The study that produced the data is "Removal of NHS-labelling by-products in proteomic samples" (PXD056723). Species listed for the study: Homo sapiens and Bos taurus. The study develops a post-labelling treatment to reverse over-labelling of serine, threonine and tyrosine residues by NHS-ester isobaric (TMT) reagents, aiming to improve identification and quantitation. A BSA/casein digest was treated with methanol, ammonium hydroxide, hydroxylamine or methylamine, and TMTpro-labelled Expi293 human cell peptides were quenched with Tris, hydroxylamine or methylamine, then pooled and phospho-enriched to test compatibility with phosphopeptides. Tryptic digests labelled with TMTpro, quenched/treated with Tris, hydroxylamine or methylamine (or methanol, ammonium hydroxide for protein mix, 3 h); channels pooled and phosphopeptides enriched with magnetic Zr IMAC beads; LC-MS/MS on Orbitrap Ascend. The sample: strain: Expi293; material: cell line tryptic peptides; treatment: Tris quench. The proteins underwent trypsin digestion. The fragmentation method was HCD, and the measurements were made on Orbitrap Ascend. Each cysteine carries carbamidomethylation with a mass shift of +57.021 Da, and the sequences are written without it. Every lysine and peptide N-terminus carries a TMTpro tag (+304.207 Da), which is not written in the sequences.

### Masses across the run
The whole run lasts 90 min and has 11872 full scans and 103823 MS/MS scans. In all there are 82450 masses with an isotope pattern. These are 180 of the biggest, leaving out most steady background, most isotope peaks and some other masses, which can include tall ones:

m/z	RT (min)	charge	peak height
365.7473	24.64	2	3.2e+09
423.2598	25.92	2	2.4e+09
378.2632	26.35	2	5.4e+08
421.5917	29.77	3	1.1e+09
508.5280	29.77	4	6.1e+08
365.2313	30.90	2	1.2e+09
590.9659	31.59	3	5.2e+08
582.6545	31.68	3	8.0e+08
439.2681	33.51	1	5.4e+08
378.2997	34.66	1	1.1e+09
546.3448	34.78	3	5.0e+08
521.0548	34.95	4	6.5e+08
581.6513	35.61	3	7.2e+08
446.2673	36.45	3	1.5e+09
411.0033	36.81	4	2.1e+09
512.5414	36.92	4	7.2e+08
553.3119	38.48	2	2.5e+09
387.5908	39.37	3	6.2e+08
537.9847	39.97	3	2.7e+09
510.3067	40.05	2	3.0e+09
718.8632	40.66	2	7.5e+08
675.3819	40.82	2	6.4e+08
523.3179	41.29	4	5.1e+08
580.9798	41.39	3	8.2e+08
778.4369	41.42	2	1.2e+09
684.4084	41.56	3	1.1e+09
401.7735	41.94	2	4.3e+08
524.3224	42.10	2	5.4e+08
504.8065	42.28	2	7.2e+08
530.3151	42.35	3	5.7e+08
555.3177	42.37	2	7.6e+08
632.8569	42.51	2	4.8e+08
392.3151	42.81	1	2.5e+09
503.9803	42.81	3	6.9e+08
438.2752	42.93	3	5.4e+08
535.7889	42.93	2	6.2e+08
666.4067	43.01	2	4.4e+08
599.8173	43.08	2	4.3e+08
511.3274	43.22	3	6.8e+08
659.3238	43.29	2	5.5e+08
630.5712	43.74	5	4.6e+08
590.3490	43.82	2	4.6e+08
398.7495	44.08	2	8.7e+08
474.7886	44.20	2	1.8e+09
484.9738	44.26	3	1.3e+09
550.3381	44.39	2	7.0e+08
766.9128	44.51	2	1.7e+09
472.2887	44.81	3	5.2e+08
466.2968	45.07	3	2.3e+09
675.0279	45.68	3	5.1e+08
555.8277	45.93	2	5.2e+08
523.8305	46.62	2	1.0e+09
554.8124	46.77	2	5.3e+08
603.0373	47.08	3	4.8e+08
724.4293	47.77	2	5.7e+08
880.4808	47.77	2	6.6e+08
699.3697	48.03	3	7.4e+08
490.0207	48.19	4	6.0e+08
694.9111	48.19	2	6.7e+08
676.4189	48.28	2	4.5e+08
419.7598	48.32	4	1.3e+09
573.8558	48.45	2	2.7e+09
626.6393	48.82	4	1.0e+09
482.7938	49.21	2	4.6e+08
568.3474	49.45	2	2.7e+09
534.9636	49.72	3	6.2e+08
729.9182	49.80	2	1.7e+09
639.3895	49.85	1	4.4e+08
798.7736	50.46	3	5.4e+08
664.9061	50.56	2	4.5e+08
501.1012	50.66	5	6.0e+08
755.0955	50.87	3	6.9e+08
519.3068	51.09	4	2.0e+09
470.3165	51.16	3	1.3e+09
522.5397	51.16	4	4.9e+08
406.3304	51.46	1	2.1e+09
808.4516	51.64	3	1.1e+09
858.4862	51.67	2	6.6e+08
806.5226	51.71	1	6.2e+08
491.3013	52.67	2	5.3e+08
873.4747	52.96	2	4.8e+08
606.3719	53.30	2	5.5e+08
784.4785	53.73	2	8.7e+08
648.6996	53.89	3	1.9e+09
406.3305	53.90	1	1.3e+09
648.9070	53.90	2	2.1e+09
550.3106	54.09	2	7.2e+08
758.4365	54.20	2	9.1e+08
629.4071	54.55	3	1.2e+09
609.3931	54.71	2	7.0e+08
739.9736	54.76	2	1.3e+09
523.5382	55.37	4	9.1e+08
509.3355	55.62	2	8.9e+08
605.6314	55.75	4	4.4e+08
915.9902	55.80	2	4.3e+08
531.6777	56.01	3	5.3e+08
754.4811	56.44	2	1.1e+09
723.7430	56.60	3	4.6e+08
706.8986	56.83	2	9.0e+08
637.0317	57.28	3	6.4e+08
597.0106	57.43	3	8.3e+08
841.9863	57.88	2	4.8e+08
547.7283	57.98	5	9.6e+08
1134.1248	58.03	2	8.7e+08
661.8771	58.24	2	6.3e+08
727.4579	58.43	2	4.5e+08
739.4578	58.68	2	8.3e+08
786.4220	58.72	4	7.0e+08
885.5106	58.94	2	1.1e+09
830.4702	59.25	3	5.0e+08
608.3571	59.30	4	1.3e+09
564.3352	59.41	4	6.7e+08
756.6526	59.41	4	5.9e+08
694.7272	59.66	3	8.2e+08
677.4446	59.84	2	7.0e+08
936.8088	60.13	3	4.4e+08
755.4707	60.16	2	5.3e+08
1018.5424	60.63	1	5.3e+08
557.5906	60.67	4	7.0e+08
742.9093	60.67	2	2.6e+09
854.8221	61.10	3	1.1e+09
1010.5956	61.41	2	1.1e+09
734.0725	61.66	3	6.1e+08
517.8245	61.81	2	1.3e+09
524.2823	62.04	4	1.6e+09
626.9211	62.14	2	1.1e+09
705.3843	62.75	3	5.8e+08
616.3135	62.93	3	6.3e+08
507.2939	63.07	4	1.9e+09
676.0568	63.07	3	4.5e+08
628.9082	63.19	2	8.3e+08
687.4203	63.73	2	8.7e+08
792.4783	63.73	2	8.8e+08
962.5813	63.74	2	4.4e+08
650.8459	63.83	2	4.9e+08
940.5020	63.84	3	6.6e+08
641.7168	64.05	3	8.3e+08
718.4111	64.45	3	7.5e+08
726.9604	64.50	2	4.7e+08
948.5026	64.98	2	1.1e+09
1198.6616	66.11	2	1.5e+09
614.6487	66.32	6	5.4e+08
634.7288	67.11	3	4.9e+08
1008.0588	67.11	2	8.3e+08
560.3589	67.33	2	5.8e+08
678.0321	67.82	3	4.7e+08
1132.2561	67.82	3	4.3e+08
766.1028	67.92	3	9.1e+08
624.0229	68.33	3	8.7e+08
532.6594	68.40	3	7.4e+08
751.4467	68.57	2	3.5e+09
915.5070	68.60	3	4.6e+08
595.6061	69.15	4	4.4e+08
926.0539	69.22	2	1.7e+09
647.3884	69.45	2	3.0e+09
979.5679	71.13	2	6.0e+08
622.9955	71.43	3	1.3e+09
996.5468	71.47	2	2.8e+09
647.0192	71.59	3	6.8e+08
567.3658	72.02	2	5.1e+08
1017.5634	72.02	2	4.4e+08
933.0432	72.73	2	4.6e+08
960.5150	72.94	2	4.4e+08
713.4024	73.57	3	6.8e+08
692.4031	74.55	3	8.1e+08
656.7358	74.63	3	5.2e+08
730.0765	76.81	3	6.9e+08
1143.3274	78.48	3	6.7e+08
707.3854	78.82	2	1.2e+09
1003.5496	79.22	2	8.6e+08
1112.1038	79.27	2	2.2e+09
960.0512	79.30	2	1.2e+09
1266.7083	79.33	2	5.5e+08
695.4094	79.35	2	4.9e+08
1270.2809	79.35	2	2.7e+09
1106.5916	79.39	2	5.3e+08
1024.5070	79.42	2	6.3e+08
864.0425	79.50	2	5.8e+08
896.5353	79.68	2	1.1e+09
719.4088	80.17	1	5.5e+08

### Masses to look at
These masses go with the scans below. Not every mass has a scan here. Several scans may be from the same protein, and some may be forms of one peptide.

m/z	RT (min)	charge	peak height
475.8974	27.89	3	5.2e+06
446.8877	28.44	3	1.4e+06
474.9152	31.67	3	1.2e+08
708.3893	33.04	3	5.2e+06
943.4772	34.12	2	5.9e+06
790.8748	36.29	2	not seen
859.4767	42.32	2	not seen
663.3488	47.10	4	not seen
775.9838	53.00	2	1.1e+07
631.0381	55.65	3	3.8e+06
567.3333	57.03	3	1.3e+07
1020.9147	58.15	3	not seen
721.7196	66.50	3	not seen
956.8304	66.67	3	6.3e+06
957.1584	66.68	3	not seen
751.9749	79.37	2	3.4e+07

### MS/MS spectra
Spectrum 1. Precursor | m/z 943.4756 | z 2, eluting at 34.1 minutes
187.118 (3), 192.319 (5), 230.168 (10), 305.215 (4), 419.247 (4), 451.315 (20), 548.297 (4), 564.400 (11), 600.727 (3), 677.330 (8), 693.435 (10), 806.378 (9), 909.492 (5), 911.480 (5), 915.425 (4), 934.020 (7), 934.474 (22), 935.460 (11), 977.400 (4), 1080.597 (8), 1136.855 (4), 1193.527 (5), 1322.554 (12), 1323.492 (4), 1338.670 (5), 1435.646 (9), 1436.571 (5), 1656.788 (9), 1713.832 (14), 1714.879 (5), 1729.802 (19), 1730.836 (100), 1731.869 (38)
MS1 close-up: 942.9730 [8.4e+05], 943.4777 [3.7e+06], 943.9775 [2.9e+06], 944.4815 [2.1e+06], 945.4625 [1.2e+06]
Peptide: NEEEGNSEEIK [99%]
Protein: CAAX prenyl protease 1 homolog (ZMPSTE24, O75844)
Fragment assignments: {"305.215": "cleaved tag", "419.247": "b1", "451.315": "y1", "548.297": "b2", "564.400": "y2", "677.330": "b3", "693.435": "y3", "806.378": "b4", "934.474": "precursor-H2O^2", "1080.597": "y7", "1193.527": "b8", "1322.554": "b9", "1338.670": "y9", "1435.646": "b10"}

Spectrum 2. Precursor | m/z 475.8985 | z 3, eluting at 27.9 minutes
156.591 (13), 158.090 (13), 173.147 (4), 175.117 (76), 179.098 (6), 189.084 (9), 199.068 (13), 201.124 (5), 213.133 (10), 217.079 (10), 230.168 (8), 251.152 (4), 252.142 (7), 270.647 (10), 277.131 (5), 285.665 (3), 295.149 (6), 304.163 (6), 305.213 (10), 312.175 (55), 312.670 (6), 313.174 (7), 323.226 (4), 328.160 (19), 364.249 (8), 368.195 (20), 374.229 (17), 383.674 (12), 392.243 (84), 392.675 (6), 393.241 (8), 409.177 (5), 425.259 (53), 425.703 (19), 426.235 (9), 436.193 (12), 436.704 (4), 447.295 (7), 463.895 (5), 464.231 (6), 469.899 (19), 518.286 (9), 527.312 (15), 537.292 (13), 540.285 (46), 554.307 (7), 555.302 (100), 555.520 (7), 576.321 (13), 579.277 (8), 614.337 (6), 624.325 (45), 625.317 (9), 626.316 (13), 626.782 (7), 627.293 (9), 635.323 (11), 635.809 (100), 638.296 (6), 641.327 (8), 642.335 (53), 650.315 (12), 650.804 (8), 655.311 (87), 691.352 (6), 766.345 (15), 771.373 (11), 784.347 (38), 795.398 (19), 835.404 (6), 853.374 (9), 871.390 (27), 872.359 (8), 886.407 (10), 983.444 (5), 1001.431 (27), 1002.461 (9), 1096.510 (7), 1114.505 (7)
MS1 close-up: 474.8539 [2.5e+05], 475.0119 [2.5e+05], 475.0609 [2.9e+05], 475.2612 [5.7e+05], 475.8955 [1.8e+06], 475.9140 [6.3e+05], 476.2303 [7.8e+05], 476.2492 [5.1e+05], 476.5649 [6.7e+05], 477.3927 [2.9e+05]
Peptide: SYSEDDIHR [99%]
Protein: YTH domain-containing family protein 2 (YTHDF2, Q9Y5A9) (or a close relative)
Fragment assignments: {"156.591": "y2^2", "158.090": "y1-NH3", "175.117": "y1", "189.084": "internal SE-CO", "199.068": "internal SE-H2O", "213.133": "y3^2", "217.079": "internal SE", "270.647": "y4^2", "295.149": "y2-NH3", "305.213": "cleaved tag", "312.175": "y2", "328.160": "y5^2", "364.249": "a1", "383.674": "y6-H2O^2", "392.243": "b1", "392.675": "y6^2", "425.259": "y3", "436.193": "y7^2", "469.899": "precursor-H2O^3", "527.312": "a2", "537.292": "b2-H2O", "540.285": "y4", "555.302": "b2", "614.337": "a3", "624.325": "b3-H2O", "642.335": "b3", "655.311": "y5", "766.345": "y6-H2O", "771.373": "b4", "784.347": "y6", "853.374": "y7-H2O", "871.390": "y7", "886.407": "b5", "1001.431": "b6", "1096.510": "b7-H2O", "1114.505": "b7"}

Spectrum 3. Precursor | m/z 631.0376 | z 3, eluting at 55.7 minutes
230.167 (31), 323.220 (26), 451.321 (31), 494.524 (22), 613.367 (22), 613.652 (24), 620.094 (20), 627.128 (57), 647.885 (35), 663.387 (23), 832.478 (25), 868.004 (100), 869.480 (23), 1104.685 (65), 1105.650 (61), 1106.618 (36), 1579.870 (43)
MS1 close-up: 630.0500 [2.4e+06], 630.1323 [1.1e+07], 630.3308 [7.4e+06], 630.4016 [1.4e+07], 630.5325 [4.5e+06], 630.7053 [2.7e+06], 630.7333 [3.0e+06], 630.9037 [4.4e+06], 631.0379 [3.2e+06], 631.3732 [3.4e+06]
Peptide: unassigned

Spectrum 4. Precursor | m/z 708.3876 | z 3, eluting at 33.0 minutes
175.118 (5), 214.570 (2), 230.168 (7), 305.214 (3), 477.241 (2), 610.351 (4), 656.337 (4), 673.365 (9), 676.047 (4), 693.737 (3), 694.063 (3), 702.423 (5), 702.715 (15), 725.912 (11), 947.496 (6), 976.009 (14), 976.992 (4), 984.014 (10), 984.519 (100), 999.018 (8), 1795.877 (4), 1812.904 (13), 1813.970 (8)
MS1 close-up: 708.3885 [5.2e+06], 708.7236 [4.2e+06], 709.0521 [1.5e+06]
Peptide: LENNENKPVTNSR [85%] / another sequence or form [15%]
Protein: YTH domain-containing family protein 2 (YTHDF2, Q9Y5A9)
Fragment assignments: {"175.118": "y1", "305.214": "cleaved tag", "477.241": "y4", "610.351": "y8^2", "656.337": "y6-NH3", "673.365": "y6", "702.715": "precursor-NH3^3", "725.912": "b7^2"}

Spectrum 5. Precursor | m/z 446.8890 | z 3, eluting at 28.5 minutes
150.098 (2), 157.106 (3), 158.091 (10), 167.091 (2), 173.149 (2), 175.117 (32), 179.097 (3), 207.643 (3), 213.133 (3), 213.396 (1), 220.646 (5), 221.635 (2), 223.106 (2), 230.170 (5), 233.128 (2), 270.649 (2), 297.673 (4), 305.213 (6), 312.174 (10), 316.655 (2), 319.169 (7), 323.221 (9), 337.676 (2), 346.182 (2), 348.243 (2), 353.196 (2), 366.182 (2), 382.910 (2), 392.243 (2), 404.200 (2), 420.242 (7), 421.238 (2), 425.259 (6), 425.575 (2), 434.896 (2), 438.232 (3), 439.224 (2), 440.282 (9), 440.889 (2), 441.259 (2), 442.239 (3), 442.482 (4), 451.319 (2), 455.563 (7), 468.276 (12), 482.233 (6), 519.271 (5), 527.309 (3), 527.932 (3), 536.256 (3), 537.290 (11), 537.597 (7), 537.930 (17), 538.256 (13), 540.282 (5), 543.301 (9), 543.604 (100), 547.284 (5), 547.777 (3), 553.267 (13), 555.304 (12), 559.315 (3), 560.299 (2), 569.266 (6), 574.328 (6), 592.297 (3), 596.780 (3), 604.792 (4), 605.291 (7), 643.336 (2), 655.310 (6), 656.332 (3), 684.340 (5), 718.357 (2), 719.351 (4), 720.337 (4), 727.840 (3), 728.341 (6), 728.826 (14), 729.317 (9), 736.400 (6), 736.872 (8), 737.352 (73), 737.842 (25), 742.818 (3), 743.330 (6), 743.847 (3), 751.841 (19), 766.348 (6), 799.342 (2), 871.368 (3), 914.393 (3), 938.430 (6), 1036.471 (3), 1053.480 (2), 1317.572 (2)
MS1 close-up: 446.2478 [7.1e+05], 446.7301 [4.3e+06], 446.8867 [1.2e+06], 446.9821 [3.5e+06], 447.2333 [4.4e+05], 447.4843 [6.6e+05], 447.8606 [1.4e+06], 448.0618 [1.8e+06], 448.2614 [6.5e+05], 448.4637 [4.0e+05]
Compared with scan 2, this peptide measures about 87.03 Da lighter. The peaks in common include that scan's y1, y2, y3, y3^2, y4, y4^2 and y5. Shifted by that mass: scan 2's b2 to 468.276 (b1 here), b3 to 555.304 (b2 here), b4 to 684.340 (b3 here), b6 to 914.393 (b5 here).
Peptide: YSEDDIHR [99%]
Protein: YTH domain-containing family protein 2 (YTHDF2, Q9Y5A9) (or a close relative)
Fragment assignments: {"157.106": "y1-H2O", "158.091": "y1-NH3", "175.117": "y1", "213.133": "y3^2", "270.649": "y4^2", "305.213": "cleaved tag", "312.174": "y2", "425.259": "y3", "440.282": "a1", "440.889": "precursor-H2O^3", "468.276": "b1", "527.309": "a2", "537.290": "b2-H2O", "540.282": "y4", "555.304": "b2", "655.310": "y5", "684.340": "b3", "766.348": "y6-H2O", "914.393": "b5"}

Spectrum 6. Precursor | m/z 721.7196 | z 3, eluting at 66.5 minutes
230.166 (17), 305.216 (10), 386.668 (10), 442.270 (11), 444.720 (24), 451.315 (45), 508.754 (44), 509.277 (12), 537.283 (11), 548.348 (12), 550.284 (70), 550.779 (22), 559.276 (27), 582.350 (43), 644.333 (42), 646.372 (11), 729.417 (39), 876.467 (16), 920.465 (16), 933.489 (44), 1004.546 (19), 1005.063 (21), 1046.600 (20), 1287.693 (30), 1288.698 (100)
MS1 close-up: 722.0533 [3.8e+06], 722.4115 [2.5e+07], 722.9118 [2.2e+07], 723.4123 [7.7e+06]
Peptide: HGFNQQTLGFFMK [99%]
Protein: CAAX prenyl protease 1 homolog (ZMPSTE24, O75844)
Fragment assignments: {"442.270": "b1", "451.315": "y1", "508.754": "b6^2", "550.284": "b7-H2O^2", "550.779": "b7-NH3^2", "559.276": "b7^2", "582.350": "y2", "644.333": "b9^2", "646.372": "b3", "729.417": "y3", "1046.600": "y6", "1287.693": "b9"}

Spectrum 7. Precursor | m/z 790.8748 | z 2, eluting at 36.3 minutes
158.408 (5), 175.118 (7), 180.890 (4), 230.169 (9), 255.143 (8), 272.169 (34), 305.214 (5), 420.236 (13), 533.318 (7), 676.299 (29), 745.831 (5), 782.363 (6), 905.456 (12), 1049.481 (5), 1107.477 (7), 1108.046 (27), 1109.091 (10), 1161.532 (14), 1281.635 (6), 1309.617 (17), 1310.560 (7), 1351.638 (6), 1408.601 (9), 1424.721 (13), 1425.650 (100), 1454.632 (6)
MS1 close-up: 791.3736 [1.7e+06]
Peptide: DIQEDSGMEPR [99%]
Protein: CAAX prenyl protease 1 homolog (ZMPSTE24, O75844)
Fragment assignments: {"175.118": "y1", "255.143": "y2-NH3", "272.169": "y2", "305.214": "cleaved tag", "420.236": "b1", "533.318": "b2", "676.299": "y6", "782.363": "precursor-NH3^2", "905.456": "b5", "1049.481": "b7", "1161.532": "y10"}

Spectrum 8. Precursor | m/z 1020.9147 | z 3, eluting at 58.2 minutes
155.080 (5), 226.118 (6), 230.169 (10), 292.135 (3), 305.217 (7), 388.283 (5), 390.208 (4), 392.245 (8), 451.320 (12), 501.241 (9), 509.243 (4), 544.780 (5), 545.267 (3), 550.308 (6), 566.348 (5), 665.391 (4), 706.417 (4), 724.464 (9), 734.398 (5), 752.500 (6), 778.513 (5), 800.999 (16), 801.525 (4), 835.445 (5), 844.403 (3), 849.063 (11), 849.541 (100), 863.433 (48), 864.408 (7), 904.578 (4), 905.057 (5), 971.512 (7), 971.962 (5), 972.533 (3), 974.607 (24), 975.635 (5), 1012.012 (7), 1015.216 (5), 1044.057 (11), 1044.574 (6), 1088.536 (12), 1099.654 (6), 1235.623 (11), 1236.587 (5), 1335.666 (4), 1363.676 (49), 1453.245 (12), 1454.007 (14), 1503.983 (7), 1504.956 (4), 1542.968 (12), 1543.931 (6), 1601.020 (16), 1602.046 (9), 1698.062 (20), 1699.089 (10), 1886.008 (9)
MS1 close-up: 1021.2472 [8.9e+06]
Peptide: STGPSEPGAFQPPPKPVIVDK [99%]
Protein: Large ribosomal subunit protein bL19m (MRPL19, P49406)
Fragment assignments: {"155.080": "internal GP", "226.118": "internal QP", "392.245": "b1", "451.320": "y1", "501.241": "internal PGAFQ", "550.308": "b3", "566.348": "y2", "724.464": "internal PPPK", "734.398": "b5", "752.500": "y8^2", "778.513": "y4", "835.445": "a6", "849.541": "y10^2", "863.433": "b6", "904.578": "y11-H2O^2", "905.057": "y11-NH3^2", "974.607": "y6", "1044.057": "b15^2", "1088.536": "b9", "1099.654": "y15^2", "1235.623": "b10", "1363.676": "b11", "1503.983": "y8", "1601.020": "y9", "1698.062": "y10"}

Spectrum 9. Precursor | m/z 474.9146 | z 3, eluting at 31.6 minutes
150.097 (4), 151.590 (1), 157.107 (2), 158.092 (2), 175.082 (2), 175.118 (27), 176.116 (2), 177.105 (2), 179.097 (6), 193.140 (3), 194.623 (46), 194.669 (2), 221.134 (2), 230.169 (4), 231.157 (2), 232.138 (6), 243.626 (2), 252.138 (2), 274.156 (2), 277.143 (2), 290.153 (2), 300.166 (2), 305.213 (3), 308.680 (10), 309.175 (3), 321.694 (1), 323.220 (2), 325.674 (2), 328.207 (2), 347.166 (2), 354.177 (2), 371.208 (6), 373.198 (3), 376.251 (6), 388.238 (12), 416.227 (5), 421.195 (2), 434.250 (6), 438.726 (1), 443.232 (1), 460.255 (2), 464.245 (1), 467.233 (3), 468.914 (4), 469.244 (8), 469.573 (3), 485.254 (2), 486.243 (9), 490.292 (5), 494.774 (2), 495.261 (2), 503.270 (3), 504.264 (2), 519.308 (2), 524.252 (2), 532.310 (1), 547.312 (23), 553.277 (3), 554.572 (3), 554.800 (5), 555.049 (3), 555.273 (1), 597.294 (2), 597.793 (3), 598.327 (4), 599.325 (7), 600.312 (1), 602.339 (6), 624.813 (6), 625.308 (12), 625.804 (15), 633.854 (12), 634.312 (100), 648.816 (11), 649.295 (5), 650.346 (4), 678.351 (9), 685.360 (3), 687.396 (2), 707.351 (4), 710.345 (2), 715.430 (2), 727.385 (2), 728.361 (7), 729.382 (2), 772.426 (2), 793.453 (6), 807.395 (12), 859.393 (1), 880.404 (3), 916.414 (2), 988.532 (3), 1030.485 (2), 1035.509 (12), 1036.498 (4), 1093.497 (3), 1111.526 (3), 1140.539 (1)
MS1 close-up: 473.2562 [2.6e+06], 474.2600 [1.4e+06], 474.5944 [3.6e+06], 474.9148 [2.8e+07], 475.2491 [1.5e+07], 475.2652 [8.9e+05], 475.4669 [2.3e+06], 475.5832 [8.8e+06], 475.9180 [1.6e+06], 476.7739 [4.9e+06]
Peptide: ANGMELDGRR [99%]
Protein: Transformer-2 protein homolog beta (TRA2B, P62995) (or a close relative)
Fragment assignments: {"157.107": "y1-H2O", "158.092": "y1-NH3", "175.118": "y1", "194.623": "y3^2", "243.626": "y4-NH3^2", "252.138": "y4^2", "300.166": "y5-NH3^2", "305.213": "cleaved tag", "308.680": "y5^2", "373.198": "y6^2", "376.251": "b1", "388.238": "y3", "438.726": "y7^2", "467.233": "y8^2", "468.914": "precursor-H2O^3", "469.244": "precursor-NH3^3", "485.254": "y4-H2O", "486.243": "y4-NH3", "490.292": "b2", "503.270": "y4", "524.252": "y9^2", "547.312": "b3", "599.325": "y5-NH3", "624.813": "b9^2", "678.351": "b4", "727.385": "y6-H2O", "728.361": "y6-NH3", "807.395": "b5", "859.393": "y7-NH3", "916.414": "y8-NH3", "1030.485": "y9-NH3", "1035.509": "b7"}

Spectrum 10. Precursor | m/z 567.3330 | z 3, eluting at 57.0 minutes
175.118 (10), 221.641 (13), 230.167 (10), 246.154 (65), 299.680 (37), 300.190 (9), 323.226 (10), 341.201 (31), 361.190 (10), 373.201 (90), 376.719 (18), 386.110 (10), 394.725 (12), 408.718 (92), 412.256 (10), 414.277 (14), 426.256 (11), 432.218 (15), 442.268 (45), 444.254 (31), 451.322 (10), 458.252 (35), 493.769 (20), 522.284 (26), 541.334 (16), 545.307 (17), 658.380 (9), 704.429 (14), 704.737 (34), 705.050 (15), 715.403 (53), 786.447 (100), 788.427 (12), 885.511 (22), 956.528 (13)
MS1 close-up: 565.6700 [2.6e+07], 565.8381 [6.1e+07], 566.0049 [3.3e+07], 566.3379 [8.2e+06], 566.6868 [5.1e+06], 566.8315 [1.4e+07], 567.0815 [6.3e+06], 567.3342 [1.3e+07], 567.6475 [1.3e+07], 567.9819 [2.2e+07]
Peptide: none found

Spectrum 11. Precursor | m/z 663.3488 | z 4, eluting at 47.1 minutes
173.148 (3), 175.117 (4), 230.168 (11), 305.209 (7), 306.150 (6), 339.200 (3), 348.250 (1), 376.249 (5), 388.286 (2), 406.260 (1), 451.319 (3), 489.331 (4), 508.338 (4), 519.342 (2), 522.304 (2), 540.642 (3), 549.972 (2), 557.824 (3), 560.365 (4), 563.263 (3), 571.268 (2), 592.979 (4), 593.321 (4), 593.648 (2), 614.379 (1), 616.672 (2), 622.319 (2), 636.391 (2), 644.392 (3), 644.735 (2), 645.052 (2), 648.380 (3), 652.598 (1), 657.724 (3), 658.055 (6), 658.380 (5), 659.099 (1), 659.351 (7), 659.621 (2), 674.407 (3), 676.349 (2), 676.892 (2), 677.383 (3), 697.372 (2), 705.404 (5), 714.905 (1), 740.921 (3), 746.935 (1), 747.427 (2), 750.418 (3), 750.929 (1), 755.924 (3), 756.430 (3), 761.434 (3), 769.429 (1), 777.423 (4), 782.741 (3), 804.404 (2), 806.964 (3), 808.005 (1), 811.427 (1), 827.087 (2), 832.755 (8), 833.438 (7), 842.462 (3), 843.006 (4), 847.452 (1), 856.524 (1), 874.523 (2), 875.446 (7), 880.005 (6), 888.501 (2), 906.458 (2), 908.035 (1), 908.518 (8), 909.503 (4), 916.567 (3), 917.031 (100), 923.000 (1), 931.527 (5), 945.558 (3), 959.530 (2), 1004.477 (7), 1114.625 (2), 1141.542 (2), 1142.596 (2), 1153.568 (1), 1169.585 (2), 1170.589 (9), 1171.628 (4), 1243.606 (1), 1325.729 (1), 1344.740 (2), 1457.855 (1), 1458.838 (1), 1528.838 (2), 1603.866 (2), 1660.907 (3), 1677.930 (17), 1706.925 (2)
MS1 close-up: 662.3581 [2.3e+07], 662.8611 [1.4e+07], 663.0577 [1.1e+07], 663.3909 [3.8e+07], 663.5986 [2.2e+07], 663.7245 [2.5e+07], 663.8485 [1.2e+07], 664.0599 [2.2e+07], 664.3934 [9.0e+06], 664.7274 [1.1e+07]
Peptide: not identified

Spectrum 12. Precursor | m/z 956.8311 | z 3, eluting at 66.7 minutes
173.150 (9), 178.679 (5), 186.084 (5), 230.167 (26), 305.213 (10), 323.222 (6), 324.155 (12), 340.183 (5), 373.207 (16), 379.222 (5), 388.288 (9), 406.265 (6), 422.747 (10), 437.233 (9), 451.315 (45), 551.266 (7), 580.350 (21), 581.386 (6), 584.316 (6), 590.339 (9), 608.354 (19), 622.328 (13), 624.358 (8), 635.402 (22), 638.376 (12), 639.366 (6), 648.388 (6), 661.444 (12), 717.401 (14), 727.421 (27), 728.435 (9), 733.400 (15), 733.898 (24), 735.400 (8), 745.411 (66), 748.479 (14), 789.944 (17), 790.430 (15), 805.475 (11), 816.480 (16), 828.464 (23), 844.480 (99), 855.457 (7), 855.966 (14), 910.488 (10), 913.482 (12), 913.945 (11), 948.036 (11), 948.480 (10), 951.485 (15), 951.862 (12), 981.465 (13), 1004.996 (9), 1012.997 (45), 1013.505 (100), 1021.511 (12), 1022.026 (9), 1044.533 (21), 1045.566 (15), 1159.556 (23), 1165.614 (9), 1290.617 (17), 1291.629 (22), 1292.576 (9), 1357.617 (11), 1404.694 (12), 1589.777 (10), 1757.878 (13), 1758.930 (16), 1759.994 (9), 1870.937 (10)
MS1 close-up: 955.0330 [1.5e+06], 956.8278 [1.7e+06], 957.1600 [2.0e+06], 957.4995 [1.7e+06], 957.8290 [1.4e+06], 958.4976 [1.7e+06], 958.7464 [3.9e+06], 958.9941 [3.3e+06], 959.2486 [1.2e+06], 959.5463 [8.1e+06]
Peptide: TTTHVPPELGQIMDSETFEK [99%]
Protein: CAAX prenyl protease 1 homolog (ZMPSTE24, O75844)
Fragment assignments: {"305.213": "cleaved tag", "324.155": "internal PPE", "340.183": "internal PEL", "373.207": "b4^2", "406.265": "b1", "422.747": "b5^2", "437.233": "internal PPEL", "451.315": "y1", "580.350": "y2", "584.316": "b8^2", "590.339": "b3-H2O", "608.354": "b3", "727.421": "y3", "733.400": "b11^2", "733.898": "b11^2 isotope", "745.411": "b4", "789.944": "b12^2", "816.480": "a5", "828.464": "y4", "844.480": "b5", "855.457": "b13^2", "855.966": "b13^2 isotope", "1012.997": "y15^2", "1013.505": "y15^2 isotope", "1044.533": "y6", "1159.556": "y7", "1290.617": "y8", "1291.629": "y8 isotope"}

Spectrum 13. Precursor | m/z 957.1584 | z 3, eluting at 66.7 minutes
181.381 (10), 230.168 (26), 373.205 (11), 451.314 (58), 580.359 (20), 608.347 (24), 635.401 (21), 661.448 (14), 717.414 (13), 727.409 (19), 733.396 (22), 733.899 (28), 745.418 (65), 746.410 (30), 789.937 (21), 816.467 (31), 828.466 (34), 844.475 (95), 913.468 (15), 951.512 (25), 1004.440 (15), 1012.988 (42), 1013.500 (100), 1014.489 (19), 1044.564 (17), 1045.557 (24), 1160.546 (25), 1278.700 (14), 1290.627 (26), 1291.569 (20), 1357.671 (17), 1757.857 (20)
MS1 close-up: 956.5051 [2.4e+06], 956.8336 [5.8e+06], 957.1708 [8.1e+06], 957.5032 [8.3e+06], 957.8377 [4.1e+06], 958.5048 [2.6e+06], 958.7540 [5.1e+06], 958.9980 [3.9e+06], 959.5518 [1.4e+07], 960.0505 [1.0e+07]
Peptide: TTTHVPPELGQIMDSETFEK as its M+1 isotope [75%] / TTTHVPPELGQ[Deamidated]IMDSETFEK [10%] / another sequence or form [15%]
Protein: CAAX prenyl protease 1 homolog (ZMPSTE24, O75844), if the peptide is right
Fragment assignments under the best match: {"373.205": "b4^2", "451.314": "y1", "580.359": "y2", "608.347": "b3", "717.414": "a4", "727.409": "b4-H2O", "733.396": "b11^2", "733.899": "b11^2 isotope", "745.418": "b4", "789.937": "b12^2", "828.466": "y4", "844.475": "b5", "1012.988": "y15^2", "1044.564": "y6", "1290.627": "y8"}

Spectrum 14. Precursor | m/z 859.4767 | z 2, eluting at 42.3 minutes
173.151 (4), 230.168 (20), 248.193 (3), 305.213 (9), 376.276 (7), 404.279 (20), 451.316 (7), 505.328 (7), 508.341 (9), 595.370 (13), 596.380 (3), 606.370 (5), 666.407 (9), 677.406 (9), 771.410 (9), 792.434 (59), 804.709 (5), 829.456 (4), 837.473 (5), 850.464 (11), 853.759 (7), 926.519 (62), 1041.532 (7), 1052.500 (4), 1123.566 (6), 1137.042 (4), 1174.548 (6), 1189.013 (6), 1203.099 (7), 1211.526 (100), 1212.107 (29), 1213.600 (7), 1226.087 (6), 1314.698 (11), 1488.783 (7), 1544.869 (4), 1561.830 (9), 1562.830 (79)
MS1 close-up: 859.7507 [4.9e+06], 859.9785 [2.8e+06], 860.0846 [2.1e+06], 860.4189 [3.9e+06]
Peptide: VTTADPYASGK [99%]
Protein: Large ribosomal subunit protein bL19m (MRPL19, P49406)
Fragment assignments: {"305.213": "cleaved tag", "404.279": "b1", "451.316": "y1", "505.328": "b2", "508.341": "y2", "595.370": "y3", "606.370": "b3", "666.407": "y4", "677.406": "b4", "792.434": "b5", "829.456": "y5", "850.464": "precursor-H2O^2", "926.519": "y6", "1041.532": "y7"}

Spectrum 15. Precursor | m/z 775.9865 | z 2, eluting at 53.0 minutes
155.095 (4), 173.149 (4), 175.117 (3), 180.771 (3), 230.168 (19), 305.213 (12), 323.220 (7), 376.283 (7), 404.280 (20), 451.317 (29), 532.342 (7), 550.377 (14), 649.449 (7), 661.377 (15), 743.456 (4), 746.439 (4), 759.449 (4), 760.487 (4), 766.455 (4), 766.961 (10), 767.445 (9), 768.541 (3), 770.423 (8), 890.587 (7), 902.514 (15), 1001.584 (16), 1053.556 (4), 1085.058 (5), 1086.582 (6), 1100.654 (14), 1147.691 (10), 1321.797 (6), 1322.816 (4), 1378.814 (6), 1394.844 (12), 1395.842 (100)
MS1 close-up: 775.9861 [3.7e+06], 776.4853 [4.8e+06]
Peptide: VQEIQVVK [99%]
Protein: Large ribosomal subunit protein bL19m (MRPL19, P49406)
Fragment assignments: {"305.213": "cleaved tag", "376.283": "a1", "404.280": "b1", "451.317": "y1", "532.342": "b2", "550.377": "y2", "649.449": "y3", "661.377": "b3", "760.487": "y4-NH3", "890.587": "y5", "902.514": "b5", "1001.584": "b6", "1100.654": "b7", "1147.691": "y7"}

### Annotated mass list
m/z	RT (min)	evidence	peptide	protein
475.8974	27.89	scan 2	SYSEDDIHR	YTHDF2 (or a close relative)
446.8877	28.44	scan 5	YSEDDIHR	YTHDF2 (or a close relative)
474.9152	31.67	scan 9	ANGMELDGRR	TRA2B (or a close relative)
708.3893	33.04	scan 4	LENNENKPVTNSR	YTHDF2
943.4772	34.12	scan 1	NEEEGNSEEIK	ZMPSTE24
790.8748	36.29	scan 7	DIQEDSGMEPR	ZMPSTE24
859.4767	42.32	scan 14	VTTADPYASGK	MRPL19
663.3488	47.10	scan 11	unlabelled	-
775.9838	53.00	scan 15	VQEIQVVK	MRPL19
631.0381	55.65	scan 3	unlabelled	-
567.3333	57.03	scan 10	unlabelled	-
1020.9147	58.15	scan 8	STGPSEPGAFQPPPKPVIVDK	MRPL19
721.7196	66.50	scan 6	HGFNQQTLGFFMK	ZMPSTE24
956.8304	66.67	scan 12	TTTHVPPELGQIMDSETFEK	ZMPSTE24
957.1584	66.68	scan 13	TTTHVPPELGQIMDSETFEK as its M+1 isotope (uncertain)	ZMPSTE24, if the peptide is right
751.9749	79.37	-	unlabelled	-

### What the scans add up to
- Scans 1, 6, 7 and 12: 4 peptides of CAAX prenyl protease 1 homolog (ZMPSTE24, O75844). These scans cover residues 47-66, 153-165 and 293-314 of its 475 residues. Scan 13 may belong here too.
- Scans 2, 4 and 5: 3 peptides of YTH domain-containing family protein 2 (YTHDF2, Q9Y5A9). These scans cover residues 417-425 and 515-527 of its 579 residues. 2 of the peptides could also come from a close relative.
- Scans 8, 14 and 15: 3 peptides of Large ribosomal subunit protein bL19m (MRPL19, P49406). These scans cover residues 45-65, 119-129 and 171-178 of its 292 residues.